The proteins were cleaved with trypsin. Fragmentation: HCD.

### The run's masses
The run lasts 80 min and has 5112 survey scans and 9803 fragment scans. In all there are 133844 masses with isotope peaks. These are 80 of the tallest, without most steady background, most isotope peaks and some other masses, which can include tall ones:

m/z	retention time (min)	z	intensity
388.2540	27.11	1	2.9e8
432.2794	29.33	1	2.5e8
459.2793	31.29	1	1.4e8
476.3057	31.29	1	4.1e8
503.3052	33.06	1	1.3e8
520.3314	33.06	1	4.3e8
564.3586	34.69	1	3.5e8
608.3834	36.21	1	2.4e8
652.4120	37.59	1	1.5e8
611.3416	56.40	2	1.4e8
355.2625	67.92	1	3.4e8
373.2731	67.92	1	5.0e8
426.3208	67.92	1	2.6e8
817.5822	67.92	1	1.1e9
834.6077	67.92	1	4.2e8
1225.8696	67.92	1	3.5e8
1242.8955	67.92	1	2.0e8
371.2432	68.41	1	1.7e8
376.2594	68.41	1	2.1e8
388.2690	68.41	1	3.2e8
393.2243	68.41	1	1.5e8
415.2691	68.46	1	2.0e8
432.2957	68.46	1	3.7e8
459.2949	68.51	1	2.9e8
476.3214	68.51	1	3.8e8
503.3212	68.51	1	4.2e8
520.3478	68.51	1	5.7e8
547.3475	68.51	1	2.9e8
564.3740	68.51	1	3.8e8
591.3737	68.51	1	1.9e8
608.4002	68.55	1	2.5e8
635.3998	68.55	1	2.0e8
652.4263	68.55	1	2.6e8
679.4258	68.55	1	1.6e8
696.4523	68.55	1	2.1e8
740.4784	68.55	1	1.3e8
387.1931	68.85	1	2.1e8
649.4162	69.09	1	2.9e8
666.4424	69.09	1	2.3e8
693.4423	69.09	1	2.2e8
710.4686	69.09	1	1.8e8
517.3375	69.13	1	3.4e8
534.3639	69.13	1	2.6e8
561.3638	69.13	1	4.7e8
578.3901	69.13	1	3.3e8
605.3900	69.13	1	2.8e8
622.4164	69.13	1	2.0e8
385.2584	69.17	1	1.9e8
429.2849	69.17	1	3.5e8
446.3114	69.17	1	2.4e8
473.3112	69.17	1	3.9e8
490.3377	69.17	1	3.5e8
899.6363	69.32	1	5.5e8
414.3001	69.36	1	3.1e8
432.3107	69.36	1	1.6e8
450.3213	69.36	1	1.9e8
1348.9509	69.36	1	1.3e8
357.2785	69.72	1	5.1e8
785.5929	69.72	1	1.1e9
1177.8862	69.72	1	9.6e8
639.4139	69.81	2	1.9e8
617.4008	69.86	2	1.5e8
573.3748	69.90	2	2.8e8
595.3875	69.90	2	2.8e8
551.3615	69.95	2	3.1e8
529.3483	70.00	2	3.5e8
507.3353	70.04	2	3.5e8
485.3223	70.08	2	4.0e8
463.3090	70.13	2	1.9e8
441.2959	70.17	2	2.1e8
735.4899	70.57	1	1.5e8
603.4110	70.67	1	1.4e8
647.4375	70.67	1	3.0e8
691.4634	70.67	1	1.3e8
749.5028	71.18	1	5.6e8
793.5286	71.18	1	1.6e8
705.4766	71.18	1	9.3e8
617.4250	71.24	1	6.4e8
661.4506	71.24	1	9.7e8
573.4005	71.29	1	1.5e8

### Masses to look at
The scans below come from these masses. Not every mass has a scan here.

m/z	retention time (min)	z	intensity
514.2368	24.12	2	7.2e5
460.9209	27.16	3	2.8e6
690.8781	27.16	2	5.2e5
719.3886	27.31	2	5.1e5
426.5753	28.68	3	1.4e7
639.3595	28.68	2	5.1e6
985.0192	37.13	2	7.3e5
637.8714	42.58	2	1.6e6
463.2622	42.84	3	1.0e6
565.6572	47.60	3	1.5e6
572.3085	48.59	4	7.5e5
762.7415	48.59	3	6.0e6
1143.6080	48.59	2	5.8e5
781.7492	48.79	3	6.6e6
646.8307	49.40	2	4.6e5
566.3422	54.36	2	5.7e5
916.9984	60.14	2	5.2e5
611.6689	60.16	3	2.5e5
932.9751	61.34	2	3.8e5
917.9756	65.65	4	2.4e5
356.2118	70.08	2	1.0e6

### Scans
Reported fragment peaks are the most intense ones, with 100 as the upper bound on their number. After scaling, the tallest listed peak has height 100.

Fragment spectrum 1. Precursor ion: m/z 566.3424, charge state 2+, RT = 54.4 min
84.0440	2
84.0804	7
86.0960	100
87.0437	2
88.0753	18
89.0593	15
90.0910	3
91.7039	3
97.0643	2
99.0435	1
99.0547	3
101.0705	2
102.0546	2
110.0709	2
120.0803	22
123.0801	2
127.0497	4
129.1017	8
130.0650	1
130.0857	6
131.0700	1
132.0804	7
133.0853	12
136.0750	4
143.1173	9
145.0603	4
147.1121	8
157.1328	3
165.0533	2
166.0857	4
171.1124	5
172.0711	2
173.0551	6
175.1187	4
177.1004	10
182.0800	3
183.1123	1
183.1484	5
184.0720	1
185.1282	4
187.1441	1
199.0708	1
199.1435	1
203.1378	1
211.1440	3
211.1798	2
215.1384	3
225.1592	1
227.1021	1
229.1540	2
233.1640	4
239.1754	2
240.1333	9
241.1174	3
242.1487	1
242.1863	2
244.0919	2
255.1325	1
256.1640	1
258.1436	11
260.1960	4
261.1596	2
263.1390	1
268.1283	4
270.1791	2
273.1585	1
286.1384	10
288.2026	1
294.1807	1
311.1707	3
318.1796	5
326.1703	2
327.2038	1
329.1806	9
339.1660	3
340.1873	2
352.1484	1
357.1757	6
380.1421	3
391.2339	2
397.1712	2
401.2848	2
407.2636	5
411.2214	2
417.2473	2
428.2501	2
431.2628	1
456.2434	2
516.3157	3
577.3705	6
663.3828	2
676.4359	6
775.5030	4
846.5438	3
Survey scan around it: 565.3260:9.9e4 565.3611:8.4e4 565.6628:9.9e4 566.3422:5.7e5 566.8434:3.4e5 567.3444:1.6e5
Proposed sequence: DGIAVVGIFLK - 99%
Interpreted peaks: 84.0804 = imm K-NH3, 86.0960 = imm L/I, 120.0803 = imm F, 129.1017 = y1-H2O, 130.0857 = y1-NH3, 143.1173 = int. GI-CO, 145.0603 = a2, 147.1121 = y1, 157.1328 = int. IA-CO, 171.1124 = int. GI, 173.0551 = b2, 185.1282 = int. IA, 199.1435 = int. VV, 233.1640 = int. IF-CO, 242.1487 = int. GIA, 242.1863 = y2-H2O, 256.1640 = int. VVG, 258.1436 = a3, 260.1960 = y2, 261.1596 = int. IF, 268.1283 = b3-H2O, 270.1791 = int. AVV, 286.1384 = b3, 318.1796 = int. GIF, 327.2038 = int. AVVG, 329.1806 = a4, 339.1660 = b4-H2O, 357.1757 = b4, 407.2636 = y3, 417.2473 = int. VGIF, 428.2501 = a5, 431.2628 = int. GIFL, 456.2434 = b5, 577.3705 = y5, 676.4359 = y6, 775.5030 = y7, 846.5438 = y8

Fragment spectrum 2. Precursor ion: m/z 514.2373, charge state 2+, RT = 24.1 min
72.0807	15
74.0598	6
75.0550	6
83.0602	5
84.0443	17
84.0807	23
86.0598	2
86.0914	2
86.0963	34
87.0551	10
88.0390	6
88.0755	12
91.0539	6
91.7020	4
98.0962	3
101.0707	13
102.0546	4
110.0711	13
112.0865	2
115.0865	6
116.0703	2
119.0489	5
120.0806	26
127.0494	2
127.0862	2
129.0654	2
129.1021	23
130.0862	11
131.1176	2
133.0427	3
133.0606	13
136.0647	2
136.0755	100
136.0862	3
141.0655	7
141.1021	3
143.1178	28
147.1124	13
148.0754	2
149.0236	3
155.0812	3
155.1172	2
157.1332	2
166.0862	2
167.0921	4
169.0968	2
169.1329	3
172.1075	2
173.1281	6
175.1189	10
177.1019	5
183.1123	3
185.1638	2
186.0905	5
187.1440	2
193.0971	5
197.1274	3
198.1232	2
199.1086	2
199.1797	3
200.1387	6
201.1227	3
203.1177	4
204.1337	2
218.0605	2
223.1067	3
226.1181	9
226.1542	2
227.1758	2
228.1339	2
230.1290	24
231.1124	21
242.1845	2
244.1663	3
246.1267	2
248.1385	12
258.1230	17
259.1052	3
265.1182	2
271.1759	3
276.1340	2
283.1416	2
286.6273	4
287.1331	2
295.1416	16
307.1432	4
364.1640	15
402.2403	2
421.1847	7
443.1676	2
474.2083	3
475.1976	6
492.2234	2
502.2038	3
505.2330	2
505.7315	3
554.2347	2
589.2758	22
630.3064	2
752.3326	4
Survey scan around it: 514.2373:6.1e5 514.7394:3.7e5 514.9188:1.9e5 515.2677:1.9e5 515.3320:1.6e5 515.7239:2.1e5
Proposed sequence: QFYPQGC[+57.0215]K - 99%
Interpreted peaks: 84.0443 = imm Q-NH3, 84.0807 = imm K-NH3, 101.0707 = a1, 120.0806 = imm F, 129.1021 = y1-H2O, 130.0862 = y1-NH3, 133.0427 = imm C(cam), 136.0755 = imm Y, 147.1124 = y1, 248.1385 = a2, 258.1230 = b2-H2O, 259.1052 = b2-NH3, 276.1340 = b2, 283.1416 = int. PQG, 286.6273 = y5-NH3^2, 295.1416 = y5^2, 307.1432 = y2, 364.1640 = y3, 421.1847 = b3-H2O, 443.1676 = int. PQGC[+57.0215], 475.1976 = y4-NH3, 492.2234 = y4, 505.2330 = precursor-H2O^2, 589.2758 = y5, 752.3326 = y6

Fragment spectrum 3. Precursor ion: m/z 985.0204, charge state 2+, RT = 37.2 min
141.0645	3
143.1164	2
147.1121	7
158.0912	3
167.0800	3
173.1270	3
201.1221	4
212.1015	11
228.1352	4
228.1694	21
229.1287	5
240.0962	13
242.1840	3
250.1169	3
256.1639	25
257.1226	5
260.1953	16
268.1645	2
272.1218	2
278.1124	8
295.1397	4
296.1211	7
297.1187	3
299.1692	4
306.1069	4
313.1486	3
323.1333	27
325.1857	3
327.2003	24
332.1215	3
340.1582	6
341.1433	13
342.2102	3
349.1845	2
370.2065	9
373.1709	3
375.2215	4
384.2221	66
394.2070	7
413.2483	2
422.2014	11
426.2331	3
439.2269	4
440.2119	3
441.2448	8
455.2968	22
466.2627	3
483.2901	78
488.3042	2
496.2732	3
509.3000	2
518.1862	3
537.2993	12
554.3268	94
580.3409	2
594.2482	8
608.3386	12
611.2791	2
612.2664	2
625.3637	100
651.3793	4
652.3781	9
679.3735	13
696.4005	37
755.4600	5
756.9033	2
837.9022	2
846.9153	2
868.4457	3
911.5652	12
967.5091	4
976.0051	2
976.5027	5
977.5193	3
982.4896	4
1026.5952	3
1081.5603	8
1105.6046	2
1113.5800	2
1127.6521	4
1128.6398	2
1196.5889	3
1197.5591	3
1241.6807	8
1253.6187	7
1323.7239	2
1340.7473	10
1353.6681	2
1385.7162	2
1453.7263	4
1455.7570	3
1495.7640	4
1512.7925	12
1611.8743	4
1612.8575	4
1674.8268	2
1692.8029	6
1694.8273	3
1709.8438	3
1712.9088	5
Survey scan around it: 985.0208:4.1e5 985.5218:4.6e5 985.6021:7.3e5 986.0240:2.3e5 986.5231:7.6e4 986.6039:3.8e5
Proposed sequence: [+57.0215]-QATVGDVNTDRPGLLDLK - 60%
Interpreted peaks: 147.1121 = y1, 158.0912 = a1, 229.1287 = a2, 240.0962 = b2-NH3, 242.1840 = y2-H2O, 257.1226 = b2, 260.1953 = y2, 340.1582 = b3-H2O, 341.1433 = b3-NH3, 375.2215 = y3, 439.2269 = b4-H2O, 440.2119 = b4-NH3, 488.3042 = y4, 611.2791 = b6-H2O, 612.2664 = b6-NH3, 755.4600 = y7, 756.9033 = y14^2, 846.9153 = b16-NH3^2, 911.5652 = y8, 976.0051 = precursor-H2O^2, 976.5027 = precursor-NH3^2, 1026.5952 = y9, 1127.6521 = y10, 1197.5591 = b11-NH3, 1241.6807 = y11, 1323.7239 = y12-NH3, 1340.7473 = y12, 1455.7570 = y13, 1495.7640 = y14-NH3, 1512.7925 = y14, 1611.8743 = y15, 1692.8029 = b16-NH3, 1709.8438 = b16, 1712.9088 = y16

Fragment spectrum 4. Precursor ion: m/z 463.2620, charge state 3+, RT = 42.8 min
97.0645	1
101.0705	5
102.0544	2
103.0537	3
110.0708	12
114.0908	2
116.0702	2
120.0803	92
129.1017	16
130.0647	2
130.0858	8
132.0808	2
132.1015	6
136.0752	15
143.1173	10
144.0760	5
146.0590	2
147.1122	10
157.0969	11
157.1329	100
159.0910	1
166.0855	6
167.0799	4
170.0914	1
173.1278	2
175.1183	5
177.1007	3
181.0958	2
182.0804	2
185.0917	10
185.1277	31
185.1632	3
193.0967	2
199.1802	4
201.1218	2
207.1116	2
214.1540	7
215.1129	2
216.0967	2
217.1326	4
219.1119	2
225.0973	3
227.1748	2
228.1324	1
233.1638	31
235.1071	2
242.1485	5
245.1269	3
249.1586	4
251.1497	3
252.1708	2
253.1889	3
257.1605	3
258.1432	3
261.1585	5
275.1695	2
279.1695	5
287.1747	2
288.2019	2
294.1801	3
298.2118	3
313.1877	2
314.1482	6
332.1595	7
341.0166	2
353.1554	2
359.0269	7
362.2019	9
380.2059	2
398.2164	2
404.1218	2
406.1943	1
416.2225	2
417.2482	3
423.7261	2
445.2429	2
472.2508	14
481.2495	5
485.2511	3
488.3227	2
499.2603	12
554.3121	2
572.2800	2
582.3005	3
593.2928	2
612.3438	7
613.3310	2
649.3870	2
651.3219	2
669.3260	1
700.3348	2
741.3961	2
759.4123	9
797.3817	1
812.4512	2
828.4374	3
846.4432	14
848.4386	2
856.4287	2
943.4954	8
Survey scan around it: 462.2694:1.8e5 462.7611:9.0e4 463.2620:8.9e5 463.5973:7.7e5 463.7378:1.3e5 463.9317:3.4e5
Proposed sequence: AILFPSFIHSQK - 80%; or ALLFPSFIHSQK - 20%
The I/L forms fit the peaks equally well.
Interpreted peaks (top candidate): 101.0705 = imm Q, 110.0708 = imm H, 120.0803 = imm F, 129.1017 = y1-H2O, 130.0858 = y1-NH3, 147.1122 = y1, 157.0969 = int. PS-CO, 157.1329 = a2, 167.0799 = int. PS-H2O, 185.0917 = int. PS, 185.1277 = b2, 199.1802 = int. IL-CO, 207.1116 = int. SF-CO, 216.0967 = int. SQ, 217.1326 = int. FP-CO, 225.0973 = int. HS, 227.1748 = int. IL, 233.1638 = int. LF-CO, 235.1071 = int. SF, 245.1269 = int. FP, 251.1497 = int. IH, 257.1605 = y2-H2O, 258.1432 = y2-NH3, 261.1585 = int. LF, 275.1695 = y2, 298.2118 = b3, 314.1482 = int. FPS-H2O, 332.1595 = int. FPS, 353.1554 = int. HSQ, 362.2019 = y3, 380.2059 = y6^2, 398.2164 = int. FIH, 423.7261 = y7^2, 445.2429 = int. LFPS, 472.2508 = y8^2, 481.2495 = y4-H2O, 485.2511 = int. SFIH, 499.2603 = y4, 582.3005 = int. PSFIH, 612.3438 = y5, 741.3961 = y6-H2O, 759.4123 = y6, 828.4374 = y7-H2O, 846.4432 = y7, 943.4954 = y8

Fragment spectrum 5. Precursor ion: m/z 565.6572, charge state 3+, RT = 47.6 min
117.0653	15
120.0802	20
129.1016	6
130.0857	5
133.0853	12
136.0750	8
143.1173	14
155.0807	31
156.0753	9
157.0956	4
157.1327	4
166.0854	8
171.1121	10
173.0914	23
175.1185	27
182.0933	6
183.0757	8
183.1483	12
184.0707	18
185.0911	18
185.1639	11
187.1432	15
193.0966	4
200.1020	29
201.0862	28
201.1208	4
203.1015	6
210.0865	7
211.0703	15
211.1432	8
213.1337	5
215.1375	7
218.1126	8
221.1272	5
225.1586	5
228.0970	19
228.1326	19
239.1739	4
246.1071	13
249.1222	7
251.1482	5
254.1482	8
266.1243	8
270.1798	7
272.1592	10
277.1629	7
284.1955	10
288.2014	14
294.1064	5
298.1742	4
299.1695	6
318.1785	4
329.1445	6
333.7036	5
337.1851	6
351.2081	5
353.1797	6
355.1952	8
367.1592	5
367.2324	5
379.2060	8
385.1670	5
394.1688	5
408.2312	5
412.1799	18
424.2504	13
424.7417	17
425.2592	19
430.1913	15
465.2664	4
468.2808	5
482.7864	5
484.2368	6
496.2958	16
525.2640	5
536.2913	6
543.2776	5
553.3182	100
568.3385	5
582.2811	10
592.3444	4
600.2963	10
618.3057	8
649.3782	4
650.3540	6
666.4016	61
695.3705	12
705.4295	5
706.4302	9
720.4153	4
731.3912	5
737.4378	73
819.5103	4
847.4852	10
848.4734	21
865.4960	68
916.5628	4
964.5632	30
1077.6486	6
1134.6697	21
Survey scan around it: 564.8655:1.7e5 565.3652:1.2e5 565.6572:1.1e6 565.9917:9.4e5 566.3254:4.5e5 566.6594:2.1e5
Proposed sequence: [+57.0215]-STTTIGLVQALGAHLR - 75%
Interpreted peaks: 117.0653 = a1, 143.1173 = int. IG-CO, 171.1121 = int. IG, 175.1185 = y1, 185.0911 = int. TT-H2O, 187.1432 = int. TI-CO, 200.1020 = int. QA, 203.1015 = int. TT, 213.1337 = y3^2, 215.1375 = int. TI, 218.1126 = a2, 228.0970 = b2-H2O, 228.1326 = int. VQ, 246.1071 = b2, 251.1482 = int. HL, 254.1482 = int. TIG-H2O, 266.1243 = int. GAH, 270.1798 = int. GLV, 272.1592 = int. TIG, 277.1629 = y5^2, 284.1955 = int. IGL, 288.2014 = y2, 299.1695 = int. VQA, 329.1445 = b3-H2O, 333.7036 = y6^2, 379.2060 = int. LGAH, 408.2312 = y3-NH3, 424.7417 = y8-NH3^2, 425.2592 = y3, 430.1913 = b4-H2O, 482.7864 = y9^2, 496.2958 = y4, 536.2913 = y5-NH3, 543.2776 = b5-H2O, 553.3182 = y5, 600.2963 = b6-H2O, 618.3057 = b6, 649.3782 = y6-NH3, 666.4016 = y6, 695.3705 = b14-H2O^2, 720.4153 = y7-NH3, 731.3912 = b7, 737.4378 = y7, 848.4734 = y8-NH3, 865.4960 = y8, 964.5632 = y9, 1077.6486 = y10, 1134.6697 = y11

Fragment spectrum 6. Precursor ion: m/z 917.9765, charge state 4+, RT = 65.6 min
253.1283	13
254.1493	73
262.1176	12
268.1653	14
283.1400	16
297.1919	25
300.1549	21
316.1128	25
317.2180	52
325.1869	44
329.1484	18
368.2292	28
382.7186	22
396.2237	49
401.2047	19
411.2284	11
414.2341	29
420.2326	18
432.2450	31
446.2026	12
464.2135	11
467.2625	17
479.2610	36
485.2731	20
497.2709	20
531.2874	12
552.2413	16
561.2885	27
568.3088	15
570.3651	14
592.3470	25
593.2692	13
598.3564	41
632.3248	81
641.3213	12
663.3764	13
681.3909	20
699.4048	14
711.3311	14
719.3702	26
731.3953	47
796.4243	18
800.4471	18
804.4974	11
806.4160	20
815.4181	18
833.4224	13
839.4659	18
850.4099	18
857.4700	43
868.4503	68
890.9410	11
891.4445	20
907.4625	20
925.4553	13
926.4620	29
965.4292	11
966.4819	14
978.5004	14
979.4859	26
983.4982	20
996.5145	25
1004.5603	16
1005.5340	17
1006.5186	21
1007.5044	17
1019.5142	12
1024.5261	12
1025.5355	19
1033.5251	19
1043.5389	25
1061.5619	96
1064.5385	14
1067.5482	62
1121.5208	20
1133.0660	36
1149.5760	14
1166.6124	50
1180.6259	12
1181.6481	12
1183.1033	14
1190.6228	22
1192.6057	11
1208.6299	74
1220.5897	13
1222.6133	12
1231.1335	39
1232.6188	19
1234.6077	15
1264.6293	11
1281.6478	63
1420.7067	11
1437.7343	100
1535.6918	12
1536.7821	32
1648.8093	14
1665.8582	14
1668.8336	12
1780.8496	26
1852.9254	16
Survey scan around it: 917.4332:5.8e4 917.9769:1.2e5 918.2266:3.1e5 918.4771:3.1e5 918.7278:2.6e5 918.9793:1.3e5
Proposed sequence: [+57.0215]-KLDALTTGFGFPVGAATLADEVGVDVAQHVAEDLGK - 70%
Interpreted peaks: 254.1493 = int. PVG, 262.1176 = int. GFG, 300.1549 = int. LDA, 316.1128 = int. ADE, 317.2180 = y3, 325.1869 = int. PVGA, 396.2237 = b3-H2O, 401.2047 = int. DALT, 414.2341 = b3, 420.2326 = b8-H2O^2, 432.2450 = y4, 467.2625 = b4-H2O, 485.2731 = b4, 497.2709 = int. PVGAAT, 531.2874 = b10^2, 561.2885 = y5, 570.3651 = a5, 598.3564 = b5, 632.3248 = y6, 641.3213 = y12^2, 681.3909 = b6-H2O, 699.4048 = b6, 719.3702 = y14^2, 731.3953 = y7, 800.4471 = b7, 833.4224 = y16^2, 839.4659 = b8-H2O, 857.4700 = b8, 868.4503 = y8, 890.9410 = y17^2, 891.4445 = y17^2 M+1, 926.4620 = y18^2, 978.5004 = y9-H2O, 979.4859 = y9-NH3, 996.5145 = y9, 1024.5261 = y31^3, 1033.5251 = y20^2, 1043.5389 = b10-H2O, 1061.5619 = b10, 1067.5482 = y10, 1133.0660 = y23^2, 1149.5760 = y11-NH3, 1166.6124 = y11, 1190.6228 = b11-H2O, 1208.6299 = b11, 1222.6133 = y25-NH3^2, 1231.1335 = y25^2, 1264.6293 = y12-NH3, 1281.6478 = y12, 1420.7067 = y14-NH3, 1437.7343 = y14, 1536.7821 = y15, 1648.8093 = y16-NH3, 1665.8582 = y16, 1780.8496 = y17

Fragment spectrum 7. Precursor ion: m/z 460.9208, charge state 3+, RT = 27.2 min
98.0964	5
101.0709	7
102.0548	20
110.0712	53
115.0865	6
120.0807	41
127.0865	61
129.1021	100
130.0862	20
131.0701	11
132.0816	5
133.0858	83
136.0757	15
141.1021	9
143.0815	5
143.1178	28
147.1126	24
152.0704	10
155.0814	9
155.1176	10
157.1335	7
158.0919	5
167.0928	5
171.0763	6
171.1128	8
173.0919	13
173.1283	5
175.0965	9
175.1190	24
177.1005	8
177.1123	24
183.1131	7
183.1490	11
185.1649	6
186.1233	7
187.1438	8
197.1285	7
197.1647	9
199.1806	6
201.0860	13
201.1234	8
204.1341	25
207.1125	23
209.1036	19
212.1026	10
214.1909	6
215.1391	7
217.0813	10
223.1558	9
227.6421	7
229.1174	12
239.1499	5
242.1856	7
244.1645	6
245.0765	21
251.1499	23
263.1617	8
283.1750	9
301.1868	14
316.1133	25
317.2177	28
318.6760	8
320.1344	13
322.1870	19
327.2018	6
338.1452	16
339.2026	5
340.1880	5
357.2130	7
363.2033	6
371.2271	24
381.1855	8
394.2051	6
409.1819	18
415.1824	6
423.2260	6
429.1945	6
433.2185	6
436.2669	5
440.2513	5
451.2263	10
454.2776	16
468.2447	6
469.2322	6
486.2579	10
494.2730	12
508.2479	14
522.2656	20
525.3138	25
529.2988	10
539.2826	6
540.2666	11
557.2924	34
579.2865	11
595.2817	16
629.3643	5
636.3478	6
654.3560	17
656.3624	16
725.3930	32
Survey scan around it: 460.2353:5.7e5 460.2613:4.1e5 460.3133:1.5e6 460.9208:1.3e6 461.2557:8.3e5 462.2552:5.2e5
Proposed sequence: KLDEAVAEAHLGK - 99%
Interpreted peaks: 102.0548 = imm E, 110.0712 = imm H, 129.1021 = y1-H2O, 130.0862 = y1-NH3, 147.1126 = y1, 186.1233 = y2-H2O, 204.1341 = y2, 214.1909 = a2, 227.6421 = y4^2, 242.1856 = b2, 263.1617 = y5^2, 316.1133 = int. DEA, 317.2177 = y3, 318.6760 = y6-H2O^2, 320.1344 = int. EAH-H2O, 322.1870 = int. AHL, 338.1452 = int. EAH, 339.2026 = b3-H2O, 340.1880 = b3-NH3, 357.2130 = b3, 363.2033 = y7^2, 409.1819 = int. AEAH, 415.1824 = int. DEAV, 429.1945 = int. LDEA, 436.2669 = y4-H2O, 451.2263 = int. EAHL, 454.2776 = y4, 468.2447 = b4-H2O, 469.2322 = b4-NH3, 486.2579 = b4, 525.3138 = y5, 529.2988 = a5, 539.2826 = b5-H2O, 540.2666 = b5-NH3, 557.2924 = b5, 636.3478 = y6-H2O, 654.3560 = y6, 656.3624 = b6, 725.3930 = y7

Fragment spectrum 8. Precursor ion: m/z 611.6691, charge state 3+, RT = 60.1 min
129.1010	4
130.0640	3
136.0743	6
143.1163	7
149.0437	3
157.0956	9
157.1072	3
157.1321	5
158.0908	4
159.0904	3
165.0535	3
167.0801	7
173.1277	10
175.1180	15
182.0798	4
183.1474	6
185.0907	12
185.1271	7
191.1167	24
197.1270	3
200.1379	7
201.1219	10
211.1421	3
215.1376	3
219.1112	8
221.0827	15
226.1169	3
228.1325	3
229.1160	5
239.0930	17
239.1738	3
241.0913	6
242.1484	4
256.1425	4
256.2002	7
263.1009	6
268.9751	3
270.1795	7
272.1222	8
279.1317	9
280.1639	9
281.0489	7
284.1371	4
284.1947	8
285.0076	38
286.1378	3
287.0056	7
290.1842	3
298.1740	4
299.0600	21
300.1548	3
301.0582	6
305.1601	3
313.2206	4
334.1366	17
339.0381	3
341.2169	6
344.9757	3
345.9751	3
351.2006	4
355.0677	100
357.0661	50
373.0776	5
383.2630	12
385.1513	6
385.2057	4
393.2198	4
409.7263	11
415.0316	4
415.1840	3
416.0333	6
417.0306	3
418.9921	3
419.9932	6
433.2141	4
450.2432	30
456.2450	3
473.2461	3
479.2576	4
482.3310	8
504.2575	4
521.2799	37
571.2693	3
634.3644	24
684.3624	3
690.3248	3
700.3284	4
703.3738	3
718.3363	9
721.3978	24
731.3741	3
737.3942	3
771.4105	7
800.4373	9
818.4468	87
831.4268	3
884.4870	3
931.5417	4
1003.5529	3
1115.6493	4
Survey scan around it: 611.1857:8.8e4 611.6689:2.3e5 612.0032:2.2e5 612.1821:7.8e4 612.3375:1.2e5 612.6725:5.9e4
Proposed sequence: AFDLDGVLALPSIAGAFR - 99%
Interpreted peaks: 157.1072 = y1-H2O, 158.0908 = y1-NH3, 175.1180 = y1, 191.1167 = a2, 219.1112 = b2, 242.1484 = int. IAG, 270.1795 = int. GVL, 272.1222 = int. DGV, 280.1639 = int. LPS-H2O, 284.1947 = int. VLA, 286.1378 = int. LDG, 298.1740 = int. LPS, 305.1601 = y2-NH3, 334.1366 = b3, 341.2169 = int. GVLA, 385.2057 = int. LDGV, 393.2198 = y3, 409.7263 = y8^2, 433.2141 = y4-NH3, 450.2432 = y4, 504.2575 = y5-NH3, 521.2799 = y5, 634.3644 = y6, 700.3284 = b7-H2O, 718.3363 = b7, 721.3978 = y7, 800.4373 = y8-H2O, 818.4468 = y8, 831.4268 = b8, 1115.6493 = y11

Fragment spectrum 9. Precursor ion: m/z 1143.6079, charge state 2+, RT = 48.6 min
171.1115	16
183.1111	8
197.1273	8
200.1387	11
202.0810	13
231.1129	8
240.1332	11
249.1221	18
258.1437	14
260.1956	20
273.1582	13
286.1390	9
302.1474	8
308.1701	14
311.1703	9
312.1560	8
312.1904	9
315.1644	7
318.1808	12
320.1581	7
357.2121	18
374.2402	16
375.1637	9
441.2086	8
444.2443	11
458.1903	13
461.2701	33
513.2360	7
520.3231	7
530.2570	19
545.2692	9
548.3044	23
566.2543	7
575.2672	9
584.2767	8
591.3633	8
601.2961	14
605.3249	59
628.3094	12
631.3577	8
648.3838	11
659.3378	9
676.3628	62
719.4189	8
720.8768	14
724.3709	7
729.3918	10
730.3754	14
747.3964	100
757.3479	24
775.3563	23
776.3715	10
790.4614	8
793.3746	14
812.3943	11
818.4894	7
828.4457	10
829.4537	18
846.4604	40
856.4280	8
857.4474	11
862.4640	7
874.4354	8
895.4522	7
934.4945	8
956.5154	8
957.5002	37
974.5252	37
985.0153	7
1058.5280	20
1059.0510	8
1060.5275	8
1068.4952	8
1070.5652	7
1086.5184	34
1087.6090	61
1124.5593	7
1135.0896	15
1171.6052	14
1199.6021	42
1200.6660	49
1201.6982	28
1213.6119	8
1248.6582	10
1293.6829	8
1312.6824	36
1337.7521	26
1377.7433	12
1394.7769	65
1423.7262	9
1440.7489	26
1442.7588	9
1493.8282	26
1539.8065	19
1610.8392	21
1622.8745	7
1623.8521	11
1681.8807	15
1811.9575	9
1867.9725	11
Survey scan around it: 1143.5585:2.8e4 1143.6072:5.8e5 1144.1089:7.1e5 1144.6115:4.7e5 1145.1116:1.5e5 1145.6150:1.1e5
Proposed sequence: VAFTGSTEVGHLIQVAAGSSNLK - 99%
Interpreted peaks: 171.1115 = b2, 202.0810 = int. SN, 231.1129 = int. FT-H2O, 249.1221 = int. FT, 260.1956 = y2, 286.1390 = int. EVG, 302.1474 = int. AFT-H2O, 308.1701 = int. GHL, 315.1644 = int. SNL, 318.1808 = b3, 320.1581 = int. AFT, 357.2121 = y3-NH3, 374.2402 = y3, 444.2443 = y4-NH3, 461.2701 = y4, 545.2692 = b6-H2O, 548.3044 = y5, 605.3249 = y6, 659.3378 = y7-NH3, 676.3628 = y7, 720.8768 = b14^2, 729.3918 = y8-H2O, 730.3754 = y8-NH3, 747.3964 = y8, 775.3563 = b8-H2O, 793.3746 = b8, 828.4457 = y9-H2O, 829.4537 = y9-NH3, 846.4604 = y9, 862.4640 = y17^2, 874.4354 = b9-H2O, 934.4945 = y19^2, 956.5154 = y10-H2O, 957.5002 = y10-NH3, 974.5252 = y10, 985.0153 = y20^2, 1058.5280 = a11, 1068.4952 = b11-H2O, 1070.5652 = b22^2, 1086.5184 = b11, 1087.6090 = y11, 1135.0896 = precursor-NH3^2, 1171.6052 = a12, 1199.6021 = b12, 1312.6824 = b13, 1337.7521 = y13, 1377.7433 = y14-NH3, 1394.7769 = y14, 1423.7262 = b14-NH3, 1440.7489 = b14, 1493.8282 = y15, 1539.8065 = b15, 1610.8392 = b16, 1622.8745 = y16, 1681.8807 = b17, 1867.9725 = y19

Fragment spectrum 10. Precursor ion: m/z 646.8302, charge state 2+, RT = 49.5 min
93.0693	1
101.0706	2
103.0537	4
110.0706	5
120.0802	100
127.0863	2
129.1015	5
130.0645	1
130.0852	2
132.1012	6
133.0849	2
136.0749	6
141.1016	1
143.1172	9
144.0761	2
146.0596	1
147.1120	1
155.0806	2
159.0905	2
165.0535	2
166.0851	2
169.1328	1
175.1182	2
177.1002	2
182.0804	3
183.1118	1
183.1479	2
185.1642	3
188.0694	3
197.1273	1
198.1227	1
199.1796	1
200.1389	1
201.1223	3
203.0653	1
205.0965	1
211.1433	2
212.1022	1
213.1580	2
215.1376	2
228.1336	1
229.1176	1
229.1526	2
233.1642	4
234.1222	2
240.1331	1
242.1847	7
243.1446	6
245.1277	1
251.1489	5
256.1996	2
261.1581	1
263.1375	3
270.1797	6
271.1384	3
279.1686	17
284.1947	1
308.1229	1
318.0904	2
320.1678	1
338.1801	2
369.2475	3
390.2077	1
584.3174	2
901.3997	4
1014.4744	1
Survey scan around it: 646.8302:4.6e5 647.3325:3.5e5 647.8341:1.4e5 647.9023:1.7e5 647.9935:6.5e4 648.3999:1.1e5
Proposed sequence: LHSFVSDDIFL - 99%
Interpreted peaks: 110.0706 = imm H, 120.0802 = imm F, 132.1012 = y1, 201.1223 = int. DI-CO, 203.0653 = int. SD, 229.1176 = int. DI, 251.1489 = b2, 261.1581 = y2-H2O, 279.1686 = y2, 318.0904 = int. SDD, 320.1678 = b3-H2O, 338.1801 = b3, 584.3174 = b5, 901.3997 = b8, 1014.4744 = b9

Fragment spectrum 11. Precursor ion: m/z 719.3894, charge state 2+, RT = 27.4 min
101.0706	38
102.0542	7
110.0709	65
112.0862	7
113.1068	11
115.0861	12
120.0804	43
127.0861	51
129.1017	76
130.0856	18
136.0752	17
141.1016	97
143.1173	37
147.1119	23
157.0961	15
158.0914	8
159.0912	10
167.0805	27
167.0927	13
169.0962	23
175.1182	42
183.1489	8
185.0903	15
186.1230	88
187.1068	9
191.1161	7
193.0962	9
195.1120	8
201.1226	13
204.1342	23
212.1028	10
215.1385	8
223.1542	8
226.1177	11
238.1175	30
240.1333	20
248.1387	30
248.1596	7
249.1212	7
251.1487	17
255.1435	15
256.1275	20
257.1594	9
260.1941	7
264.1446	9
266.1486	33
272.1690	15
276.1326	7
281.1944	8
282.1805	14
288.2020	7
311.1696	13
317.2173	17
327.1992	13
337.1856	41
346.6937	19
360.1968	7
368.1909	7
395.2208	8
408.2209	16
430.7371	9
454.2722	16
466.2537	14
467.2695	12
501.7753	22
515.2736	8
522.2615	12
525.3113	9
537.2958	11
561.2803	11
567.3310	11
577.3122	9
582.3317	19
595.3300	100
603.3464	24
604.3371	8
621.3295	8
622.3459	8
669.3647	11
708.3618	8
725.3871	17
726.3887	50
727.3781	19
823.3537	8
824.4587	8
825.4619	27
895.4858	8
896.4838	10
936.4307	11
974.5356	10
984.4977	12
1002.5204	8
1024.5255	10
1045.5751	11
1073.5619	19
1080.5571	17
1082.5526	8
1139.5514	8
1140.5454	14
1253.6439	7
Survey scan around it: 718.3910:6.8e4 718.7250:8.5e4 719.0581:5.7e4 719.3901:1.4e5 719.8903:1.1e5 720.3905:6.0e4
Compared with scan 7, the neutral mass is about 57.02 Da heavier. The peaks in common include that scan's y1, y2, y3, y4, y5 and y7.
Proposed sequence: [+57.0215]-KLDEAVAEAHLGK - 80%; or K[+57.0215]LDEAVAEAHLGK - 5%
The peaks do not settle the modification site.
Interpreted peaks (top candidate): 102.0542 = imm E, 110.0709 = imm H, 129.1017 = y1-H2O, 130.0856 = y1-NH3, 147.1119 = y1, 186.1230 = b1, 187.1068 = y2-NH3, 204.1342 = y2, 281.1944 = b2-H2O, 282.1805 = b2-NH3, 317.2173 = y3, 454.2722 = y4, 525.3113 = y5, 561.2803 = b10^2, 708.3618 = y7-NH3, 725.3871 = y7, 824.4587 = y8, 895.4858 = y9, 984.4977 = b9, 1024.5255 = y10, 1139.5514 = y11

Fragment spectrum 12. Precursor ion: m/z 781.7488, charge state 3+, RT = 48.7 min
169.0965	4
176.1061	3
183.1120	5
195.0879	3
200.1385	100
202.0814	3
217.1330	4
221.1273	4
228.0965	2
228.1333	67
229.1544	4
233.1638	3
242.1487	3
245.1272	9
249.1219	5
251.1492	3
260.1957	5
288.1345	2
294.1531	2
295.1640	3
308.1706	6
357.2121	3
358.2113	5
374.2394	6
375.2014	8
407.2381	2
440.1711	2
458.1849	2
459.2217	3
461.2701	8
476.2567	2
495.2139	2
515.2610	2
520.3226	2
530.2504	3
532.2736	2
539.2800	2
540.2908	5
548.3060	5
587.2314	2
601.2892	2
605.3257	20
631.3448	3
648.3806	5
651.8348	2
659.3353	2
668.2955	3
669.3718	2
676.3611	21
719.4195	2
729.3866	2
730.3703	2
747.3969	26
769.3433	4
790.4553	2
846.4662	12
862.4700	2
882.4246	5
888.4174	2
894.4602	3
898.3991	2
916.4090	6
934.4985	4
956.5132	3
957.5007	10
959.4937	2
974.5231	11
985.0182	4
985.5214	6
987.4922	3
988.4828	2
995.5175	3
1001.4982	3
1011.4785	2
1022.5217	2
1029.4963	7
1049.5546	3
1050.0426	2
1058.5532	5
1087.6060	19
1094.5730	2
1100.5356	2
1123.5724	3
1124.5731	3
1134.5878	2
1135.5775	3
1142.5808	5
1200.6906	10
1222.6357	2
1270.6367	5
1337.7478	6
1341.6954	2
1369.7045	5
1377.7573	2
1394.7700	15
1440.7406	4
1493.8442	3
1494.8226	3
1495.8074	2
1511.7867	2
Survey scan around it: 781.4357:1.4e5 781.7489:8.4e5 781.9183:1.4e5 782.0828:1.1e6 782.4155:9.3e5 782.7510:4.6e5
Relative to scan 9, the neutral mass is about 57.02 Da heavier. The peaks in common include that scan's y10, y11, y13, y14, y15, y17^2, y19^2 and y20^2. Shifted by that mass: that scan's b2 to 228.1333, b3 to 375.2014, b13 to 1369.7045.
Proposed sequence: [+57.0215]-VAFTGSTEVGHLIQVAAGSSNLK - 70%
Interpreted peaks: 195.0879 = int. GH, 200.1385 = a2, 202.0814 = int. SN, 221.1273 = int. FT-CO, 228.1333 = b2, 242.1487 = int. IQ, 249.1219 = int. FT, 251.1492 = int. HL, 260.1957 = y2, 294.1531 = int. VGH, 308.1706 = int. GHL, 357.2121 = y3-NH3, 374.2394 = y3, 375.2014 = b3, 407.2381 = int. VGHL, 461.2701 = y4, 515.2610 = b5-H2O, 548.3060 = y5, 605.3257 = y6, 659.3353 = y7-NH3, 669.3718 = y13^2, 676.3611 = y7, 729.3866 = y8-H2O, 730.3703 = y8-NH3, 747.3969 = y8, 846.4662 = y9, 862.4700 = y17^2, 934.4985 = y19^2, 956.5132 = y10-H2O, 957.5007 = y10-NH3, 974.5231 = y10, 985.0182 = y20^2, 985.5214 = y20^2 M+1, 1049.5546 = y21-H2O^2, 1050.0426 = y21-NH3^2, 1058.5532 = y21^2, 1087.6060 = y11, 1200.6906 = y12, 1337.7478 = y13, 1369.7045 = b13, 1394.7700 = y14, 1493.8442 = y15

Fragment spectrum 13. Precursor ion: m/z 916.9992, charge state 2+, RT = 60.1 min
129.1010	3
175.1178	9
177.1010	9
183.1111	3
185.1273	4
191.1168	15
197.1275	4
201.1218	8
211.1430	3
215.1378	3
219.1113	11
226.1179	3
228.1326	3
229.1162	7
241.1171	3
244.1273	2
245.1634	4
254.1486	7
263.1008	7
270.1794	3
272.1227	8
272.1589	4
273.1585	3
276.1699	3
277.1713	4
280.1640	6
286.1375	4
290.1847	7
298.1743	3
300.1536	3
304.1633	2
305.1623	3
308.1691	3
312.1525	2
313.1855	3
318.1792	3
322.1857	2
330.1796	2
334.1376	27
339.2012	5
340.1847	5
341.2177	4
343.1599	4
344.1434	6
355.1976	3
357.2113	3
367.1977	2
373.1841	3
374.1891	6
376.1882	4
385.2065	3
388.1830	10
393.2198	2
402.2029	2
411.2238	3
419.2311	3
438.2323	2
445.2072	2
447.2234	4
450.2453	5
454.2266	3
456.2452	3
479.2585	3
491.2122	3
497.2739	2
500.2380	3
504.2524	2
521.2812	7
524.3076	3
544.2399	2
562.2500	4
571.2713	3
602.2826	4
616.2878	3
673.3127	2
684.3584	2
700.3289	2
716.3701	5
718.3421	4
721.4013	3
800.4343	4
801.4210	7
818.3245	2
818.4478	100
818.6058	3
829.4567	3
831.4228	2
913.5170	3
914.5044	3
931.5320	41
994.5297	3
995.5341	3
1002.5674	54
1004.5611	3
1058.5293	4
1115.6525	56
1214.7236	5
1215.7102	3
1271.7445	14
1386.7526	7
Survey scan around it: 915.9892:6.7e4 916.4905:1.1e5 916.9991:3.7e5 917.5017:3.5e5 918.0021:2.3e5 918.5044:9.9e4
Same neutral mass as scan 8, at another charge and at about the same time. The peaks in common include scan 8's b8, y1, y3, y4, y5, y7, y8 and y11.
Proposed sequence: AFDLDGVLALPSIAGAFR - 99%
Interpreted peaks: 175.1178 = y1, 183.1111 = int. SI-H2O, 185.1273 = int. LA, 191.1168 = a2, 201.1218 = int. SI, 211.1430 = int. LP, 219.1113 = b2, 229.1162 = int. DL, 254.1486 = int. SIA-H2O, 263.1008 = int. FD, 270.1794 = int. GVL, 272.1227 = int. DGV, 272.1589 = int. SIA, 280.1640 = int. LPS-H2O, 286.1375 = int. LDG, 298.1743 = int. LPS, 305.1623 = y2-NH3, 313.1855 = int. IAGA, 322.1857 = y2, 334.1376 = b3, 341.2177 = int. GVLA, 344.1434 = int. DLD, 376.1882 = int. FDL, 385.2065 = int. LDGV, 393.2198 = y3, 447.2234 = b4, 450.2453 = y4, 491.2122 = int. FDLD, 504.2524 = y5-NH3, 521.2812 = y5, 544.2399 = b5-H2O, 562.2500 = b5, 700.3289 = b7-H2O, 718.3421 = b7, 721.4013 = y7, 800.4343 = y8-H2O, 801.4210 = y8-NH3, 818.4478 = y8, 831.4228 = b8, 913.5170 = y9-H2O, 914.5044 = y9-NH3, 931.5320 = y9, 1002.5674 = y10, 1115.6525 = y11, 1214.7236 = y12, 1271.7445 = y13, 1386.7526 = y14

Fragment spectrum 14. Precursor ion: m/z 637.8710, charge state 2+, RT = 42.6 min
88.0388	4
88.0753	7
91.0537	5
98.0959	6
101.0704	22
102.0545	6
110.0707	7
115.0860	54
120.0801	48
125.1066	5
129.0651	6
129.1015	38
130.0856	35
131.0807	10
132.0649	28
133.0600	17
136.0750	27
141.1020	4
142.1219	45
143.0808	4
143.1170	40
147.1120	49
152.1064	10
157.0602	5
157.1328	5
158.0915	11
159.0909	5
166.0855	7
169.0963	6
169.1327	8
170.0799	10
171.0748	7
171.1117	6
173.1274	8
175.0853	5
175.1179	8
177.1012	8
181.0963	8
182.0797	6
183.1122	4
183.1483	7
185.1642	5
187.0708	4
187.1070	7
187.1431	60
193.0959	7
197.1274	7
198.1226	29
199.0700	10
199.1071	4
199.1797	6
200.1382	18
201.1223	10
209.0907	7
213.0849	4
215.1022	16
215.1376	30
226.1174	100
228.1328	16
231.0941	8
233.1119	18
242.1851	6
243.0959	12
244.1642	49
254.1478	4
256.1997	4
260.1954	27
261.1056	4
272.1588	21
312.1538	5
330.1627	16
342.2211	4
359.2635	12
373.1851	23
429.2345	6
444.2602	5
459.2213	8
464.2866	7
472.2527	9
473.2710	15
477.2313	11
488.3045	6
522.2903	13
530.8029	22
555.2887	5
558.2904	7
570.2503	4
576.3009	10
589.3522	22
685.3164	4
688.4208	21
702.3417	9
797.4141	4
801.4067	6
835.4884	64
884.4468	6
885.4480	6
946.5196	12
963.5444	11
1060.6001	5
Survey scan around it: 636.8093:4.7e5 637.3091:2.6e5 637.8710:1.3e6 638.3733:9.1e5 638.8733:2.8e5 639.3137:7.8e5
Proposed sequence: ITPQFVTEVIK - 99%
Interpreted peaks: 101.0704 = imm Q, 102.0545 = imm E, 120.0801 = imm F, 129.1015 = y1-H2O, 130.0856 = y1-NH3, 147.1120 = y1, 187.1431 = a2, 197.1274 = b2-H2O, 215.1376 = b2, 242.1851 = y2-H2O, 260.1954 = y2, 312.1538 = int. VTE-H2O, 330.1627 = int. VTE, 359.2635 = y3, 373.1851 = int. PQF, 429.2345 = int. VTEV, 472.2527 = int. PQFV, 473.2710 = y8-H2O^2, 477.2313 = int. FVTE, 488.3045 = y4, 522.2903 = y9-NH3^2, 530.8029 = y9^2, 589.3522 = y5, 688.4208 = y6, 702.3417 = int. PQFVTE, 835.4884 = y7, 946.5196 = y8-NH3, 963.5444 = y8, 1060.6001 = y9

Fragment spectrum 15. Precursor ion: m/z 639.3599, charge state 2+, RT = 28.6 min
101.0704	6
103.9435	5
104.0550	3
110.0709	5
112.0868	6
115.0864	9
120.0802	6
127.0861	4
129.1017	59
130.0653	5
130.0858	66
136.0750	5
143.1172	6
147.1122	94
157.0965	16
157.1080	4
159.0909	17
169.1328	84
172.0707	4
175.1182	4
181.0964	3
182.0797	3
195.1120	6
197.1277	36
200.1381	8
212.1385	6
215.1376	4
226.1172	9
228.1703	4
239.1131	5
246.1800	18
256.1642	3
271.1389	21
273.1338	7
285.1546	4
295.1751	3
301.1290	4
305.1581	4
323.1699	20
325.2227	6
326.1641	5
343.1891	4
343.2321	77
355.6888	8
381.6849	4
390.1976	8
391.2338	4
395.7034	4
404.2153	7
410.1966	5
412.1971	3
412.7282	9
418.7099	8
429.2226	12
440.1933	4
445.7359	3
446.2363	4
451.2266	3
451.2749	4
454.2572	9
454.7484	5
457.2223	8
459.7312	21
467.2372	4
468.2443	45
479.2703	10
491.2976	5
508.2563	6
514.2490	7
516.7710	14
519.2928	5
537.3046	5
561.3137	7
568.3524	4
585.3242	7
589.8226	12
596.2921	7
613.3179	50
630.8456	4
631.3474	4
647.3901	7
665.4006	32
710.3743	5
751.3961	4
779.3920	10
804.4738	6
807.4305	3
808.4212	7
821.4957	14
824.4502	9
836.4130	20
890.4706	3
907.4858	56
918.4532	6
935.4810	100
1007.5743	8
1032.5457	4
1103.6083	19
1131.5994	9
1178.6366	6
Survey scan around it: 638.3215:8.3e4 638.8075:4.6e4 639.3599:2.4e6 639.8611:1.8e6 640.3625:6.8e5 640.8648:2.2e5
Proposed sequence: VGNWRPPQPVK - 99%
Interpreted peaks: 101.0704 = imm Q, 112.0868 = imm R-NH3, 129.1017 = a2, 130.0858 = y1-NH3, 147.1122 = y1, 157.0965 = b2, 159.0909 = imm W, 169.1328 = int. PV-CO, 172.0707 = int. GN, 195.1120 = int. PP, 197.1277 = int. PV, 226.1172 = int. PQ, 228.1703 = y2-H2O, 246.1800 = y2, 271.1389 = b3, 273.1338 = int. NW-CO, 301.1290 = int. NW, 323.1699 = int. PPQ, 325.2227 = y3-H2O, 343.1891 = int. WR, 343.2321 = y3, 355.6888 = b6^2, 395.7034 = b7-NH3^2, 404.2153 = b7^2, 429.2226 = a4, 440.1933 = b4-NH3, 457.2223 = b4, 459.7312 = b8-NH3^2, 468.2443 = b8^2, 479.2703 = int. RPPQ, 508.2563 = b9-NH3^2, 514.2490 = int. GNWR, 516.7710 = b9^2, 519.2928 = int. PPQPV, 561.3137 = y9^2, 585.3242 = a5, 589.8226 = y10^2, 596.2921 = b5-NH3, 613.3179 = b5, 630.8456 = precursor-NH3^2, 631.3474 = precursor-NH3^2 M+1, 665.4006 = y6, 710.3743 = b6, 804.4738 = y7-NH3, 807.4305 = b7, 821.4957 = y7, 907.4858 = a8, 918.4532 = b8-NH3, 935.4810 = b8, 1007.5743 = y8, 1103.6083 = a10, 1131.5994 = b10, 1178.6366 = y10

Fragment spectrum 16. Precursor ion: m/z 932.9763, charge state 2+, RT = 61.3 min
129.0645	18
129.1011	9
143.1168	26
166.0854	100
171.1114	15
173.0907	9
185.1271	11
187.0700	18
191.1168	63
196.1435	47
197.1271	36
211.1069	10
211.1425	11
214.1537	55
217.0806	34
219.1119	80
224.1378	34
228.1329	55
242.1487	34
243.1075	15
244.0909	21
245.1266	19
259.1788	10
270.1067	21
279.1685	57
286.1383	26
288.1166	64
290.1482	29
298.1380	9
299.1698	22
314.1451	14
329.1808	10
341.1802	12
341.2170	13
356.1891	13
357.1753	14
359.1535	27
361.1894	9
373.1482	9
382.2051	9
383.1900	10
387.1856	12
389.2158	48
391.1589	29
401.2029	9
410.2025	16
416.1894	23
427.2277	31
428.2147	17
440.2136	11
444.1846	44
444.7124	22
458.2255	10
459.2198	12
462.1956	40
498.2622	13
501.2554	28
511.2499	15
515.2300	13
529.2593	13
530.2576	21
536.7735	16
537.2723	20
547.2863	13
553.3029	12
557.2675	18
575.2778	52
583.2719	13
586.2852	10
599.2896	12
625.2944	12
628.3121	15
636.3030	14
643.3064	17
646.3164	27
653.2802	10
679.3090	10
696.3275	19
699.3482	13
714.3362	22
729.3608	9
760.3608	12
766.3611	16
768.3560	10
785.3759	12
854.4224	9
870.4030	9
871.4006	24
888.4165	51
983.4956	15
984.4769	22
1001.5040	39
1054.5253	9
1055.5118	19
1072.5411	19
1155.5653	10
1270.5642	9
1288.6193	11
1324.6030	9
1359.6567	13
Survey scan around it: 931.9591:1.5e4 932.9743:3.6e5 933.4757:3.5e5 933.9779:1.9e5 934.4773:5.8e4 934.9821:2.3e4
Proposed sequence: AFAGDIANQLATDAVQIF - 99%
Interpreted peaks: 166.0854 = y1, 191.1168 = a2, 219.1119 = b2, 244.0909 = int. AGD, 270.1067 = int. ATD-H2O, 279.1685 = y2, 286.1383 = int. GDI, 288.1166 = int. ATD, 290.1482 = b3, 299.1698 = int. IAN, 314.1451 = int. ANQ, 341.2170 = int. VQI, 356.1891 = int. NQL, 357.1753 = int. AGDI, 359.1535 = int. ATDA, 387.1856 = int. TDAV, 389.2158 = y3-H2O, 391.1589 = int. FAGD, 401.2029 = int. LATD, 427.2277 = int. IANQ, 444.1846 = b5-H2O, 462.1956 = b5, 547.2863 = a6, 557.2675 = b6-H2O, 575.2778 = b6, 628.3121 = b7-H2O, 646.3164 = b7, 760.3608 = b8, 870.4030 = b9-H2O, 888.4165 = b9, 983.4956 = b10-H2O, 984.4769 = b10-NH3, 1001.5040 = b10, 1054.5253 = b11-H2O, 1055.5118 = b11-NH3, 1072.5411 = b11, 1155.5653 = b12-H2O, 1288.6193 = b13, 1359.6567 = b14

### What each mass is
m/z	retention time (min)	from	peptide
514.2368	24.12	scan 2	QFYPQGC[+57.0215]K
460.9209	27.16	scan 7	KLDEAVAEAHLGK
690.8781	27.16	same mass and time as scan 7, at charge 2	KLDEAVAEAHLGK
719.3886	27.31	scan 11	[+57.0215]-KLDEAVAEAHLGK (site uncertain)
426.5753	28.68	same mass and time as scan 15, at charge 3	VGNWRPPQPVK
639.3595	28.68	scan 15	VGNWRPPQPVK
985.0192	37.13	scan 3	[+57.0215]-QATVGDVNTDRPGLLDLK (uncertain)
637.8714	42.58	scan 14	ITPQFVTEVIK
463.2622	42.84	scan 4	AILFPSFIHSQK (I or L uncertain)
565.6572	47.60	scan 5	[+57.0215]-STTTIGLVQALGAHLR (uncertain)
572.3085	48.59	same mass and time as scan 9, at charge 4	VAFTGSTEVGHLIQVAAGSSNLK
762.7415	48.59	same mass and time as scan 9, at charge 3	VAFTGSTEVGHLIQVAAGSSNLK
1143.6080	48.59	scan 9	VAFTGSTEVGHLIQVAAGSSNLK
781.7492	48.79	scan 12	[+57.0215]-VAFTGSTEVGHLIQVAAGSSNLK (uncertain)
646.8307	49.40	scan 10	LHSFVSDDIFL
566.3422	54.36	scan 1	DGIAVVGIFLK
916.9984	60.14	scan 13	AFDLDGVLALPSIAGAFR
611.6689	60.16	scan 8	AFDLDGVLALPSIAGAFR
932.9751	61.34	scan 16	AFAGDIANQLATDAVQIF
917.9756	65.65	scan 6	[+57.0215]-KLDALTTGFGFPVGAATLADEVGVDVAQHVAEDLGK (uncertain)
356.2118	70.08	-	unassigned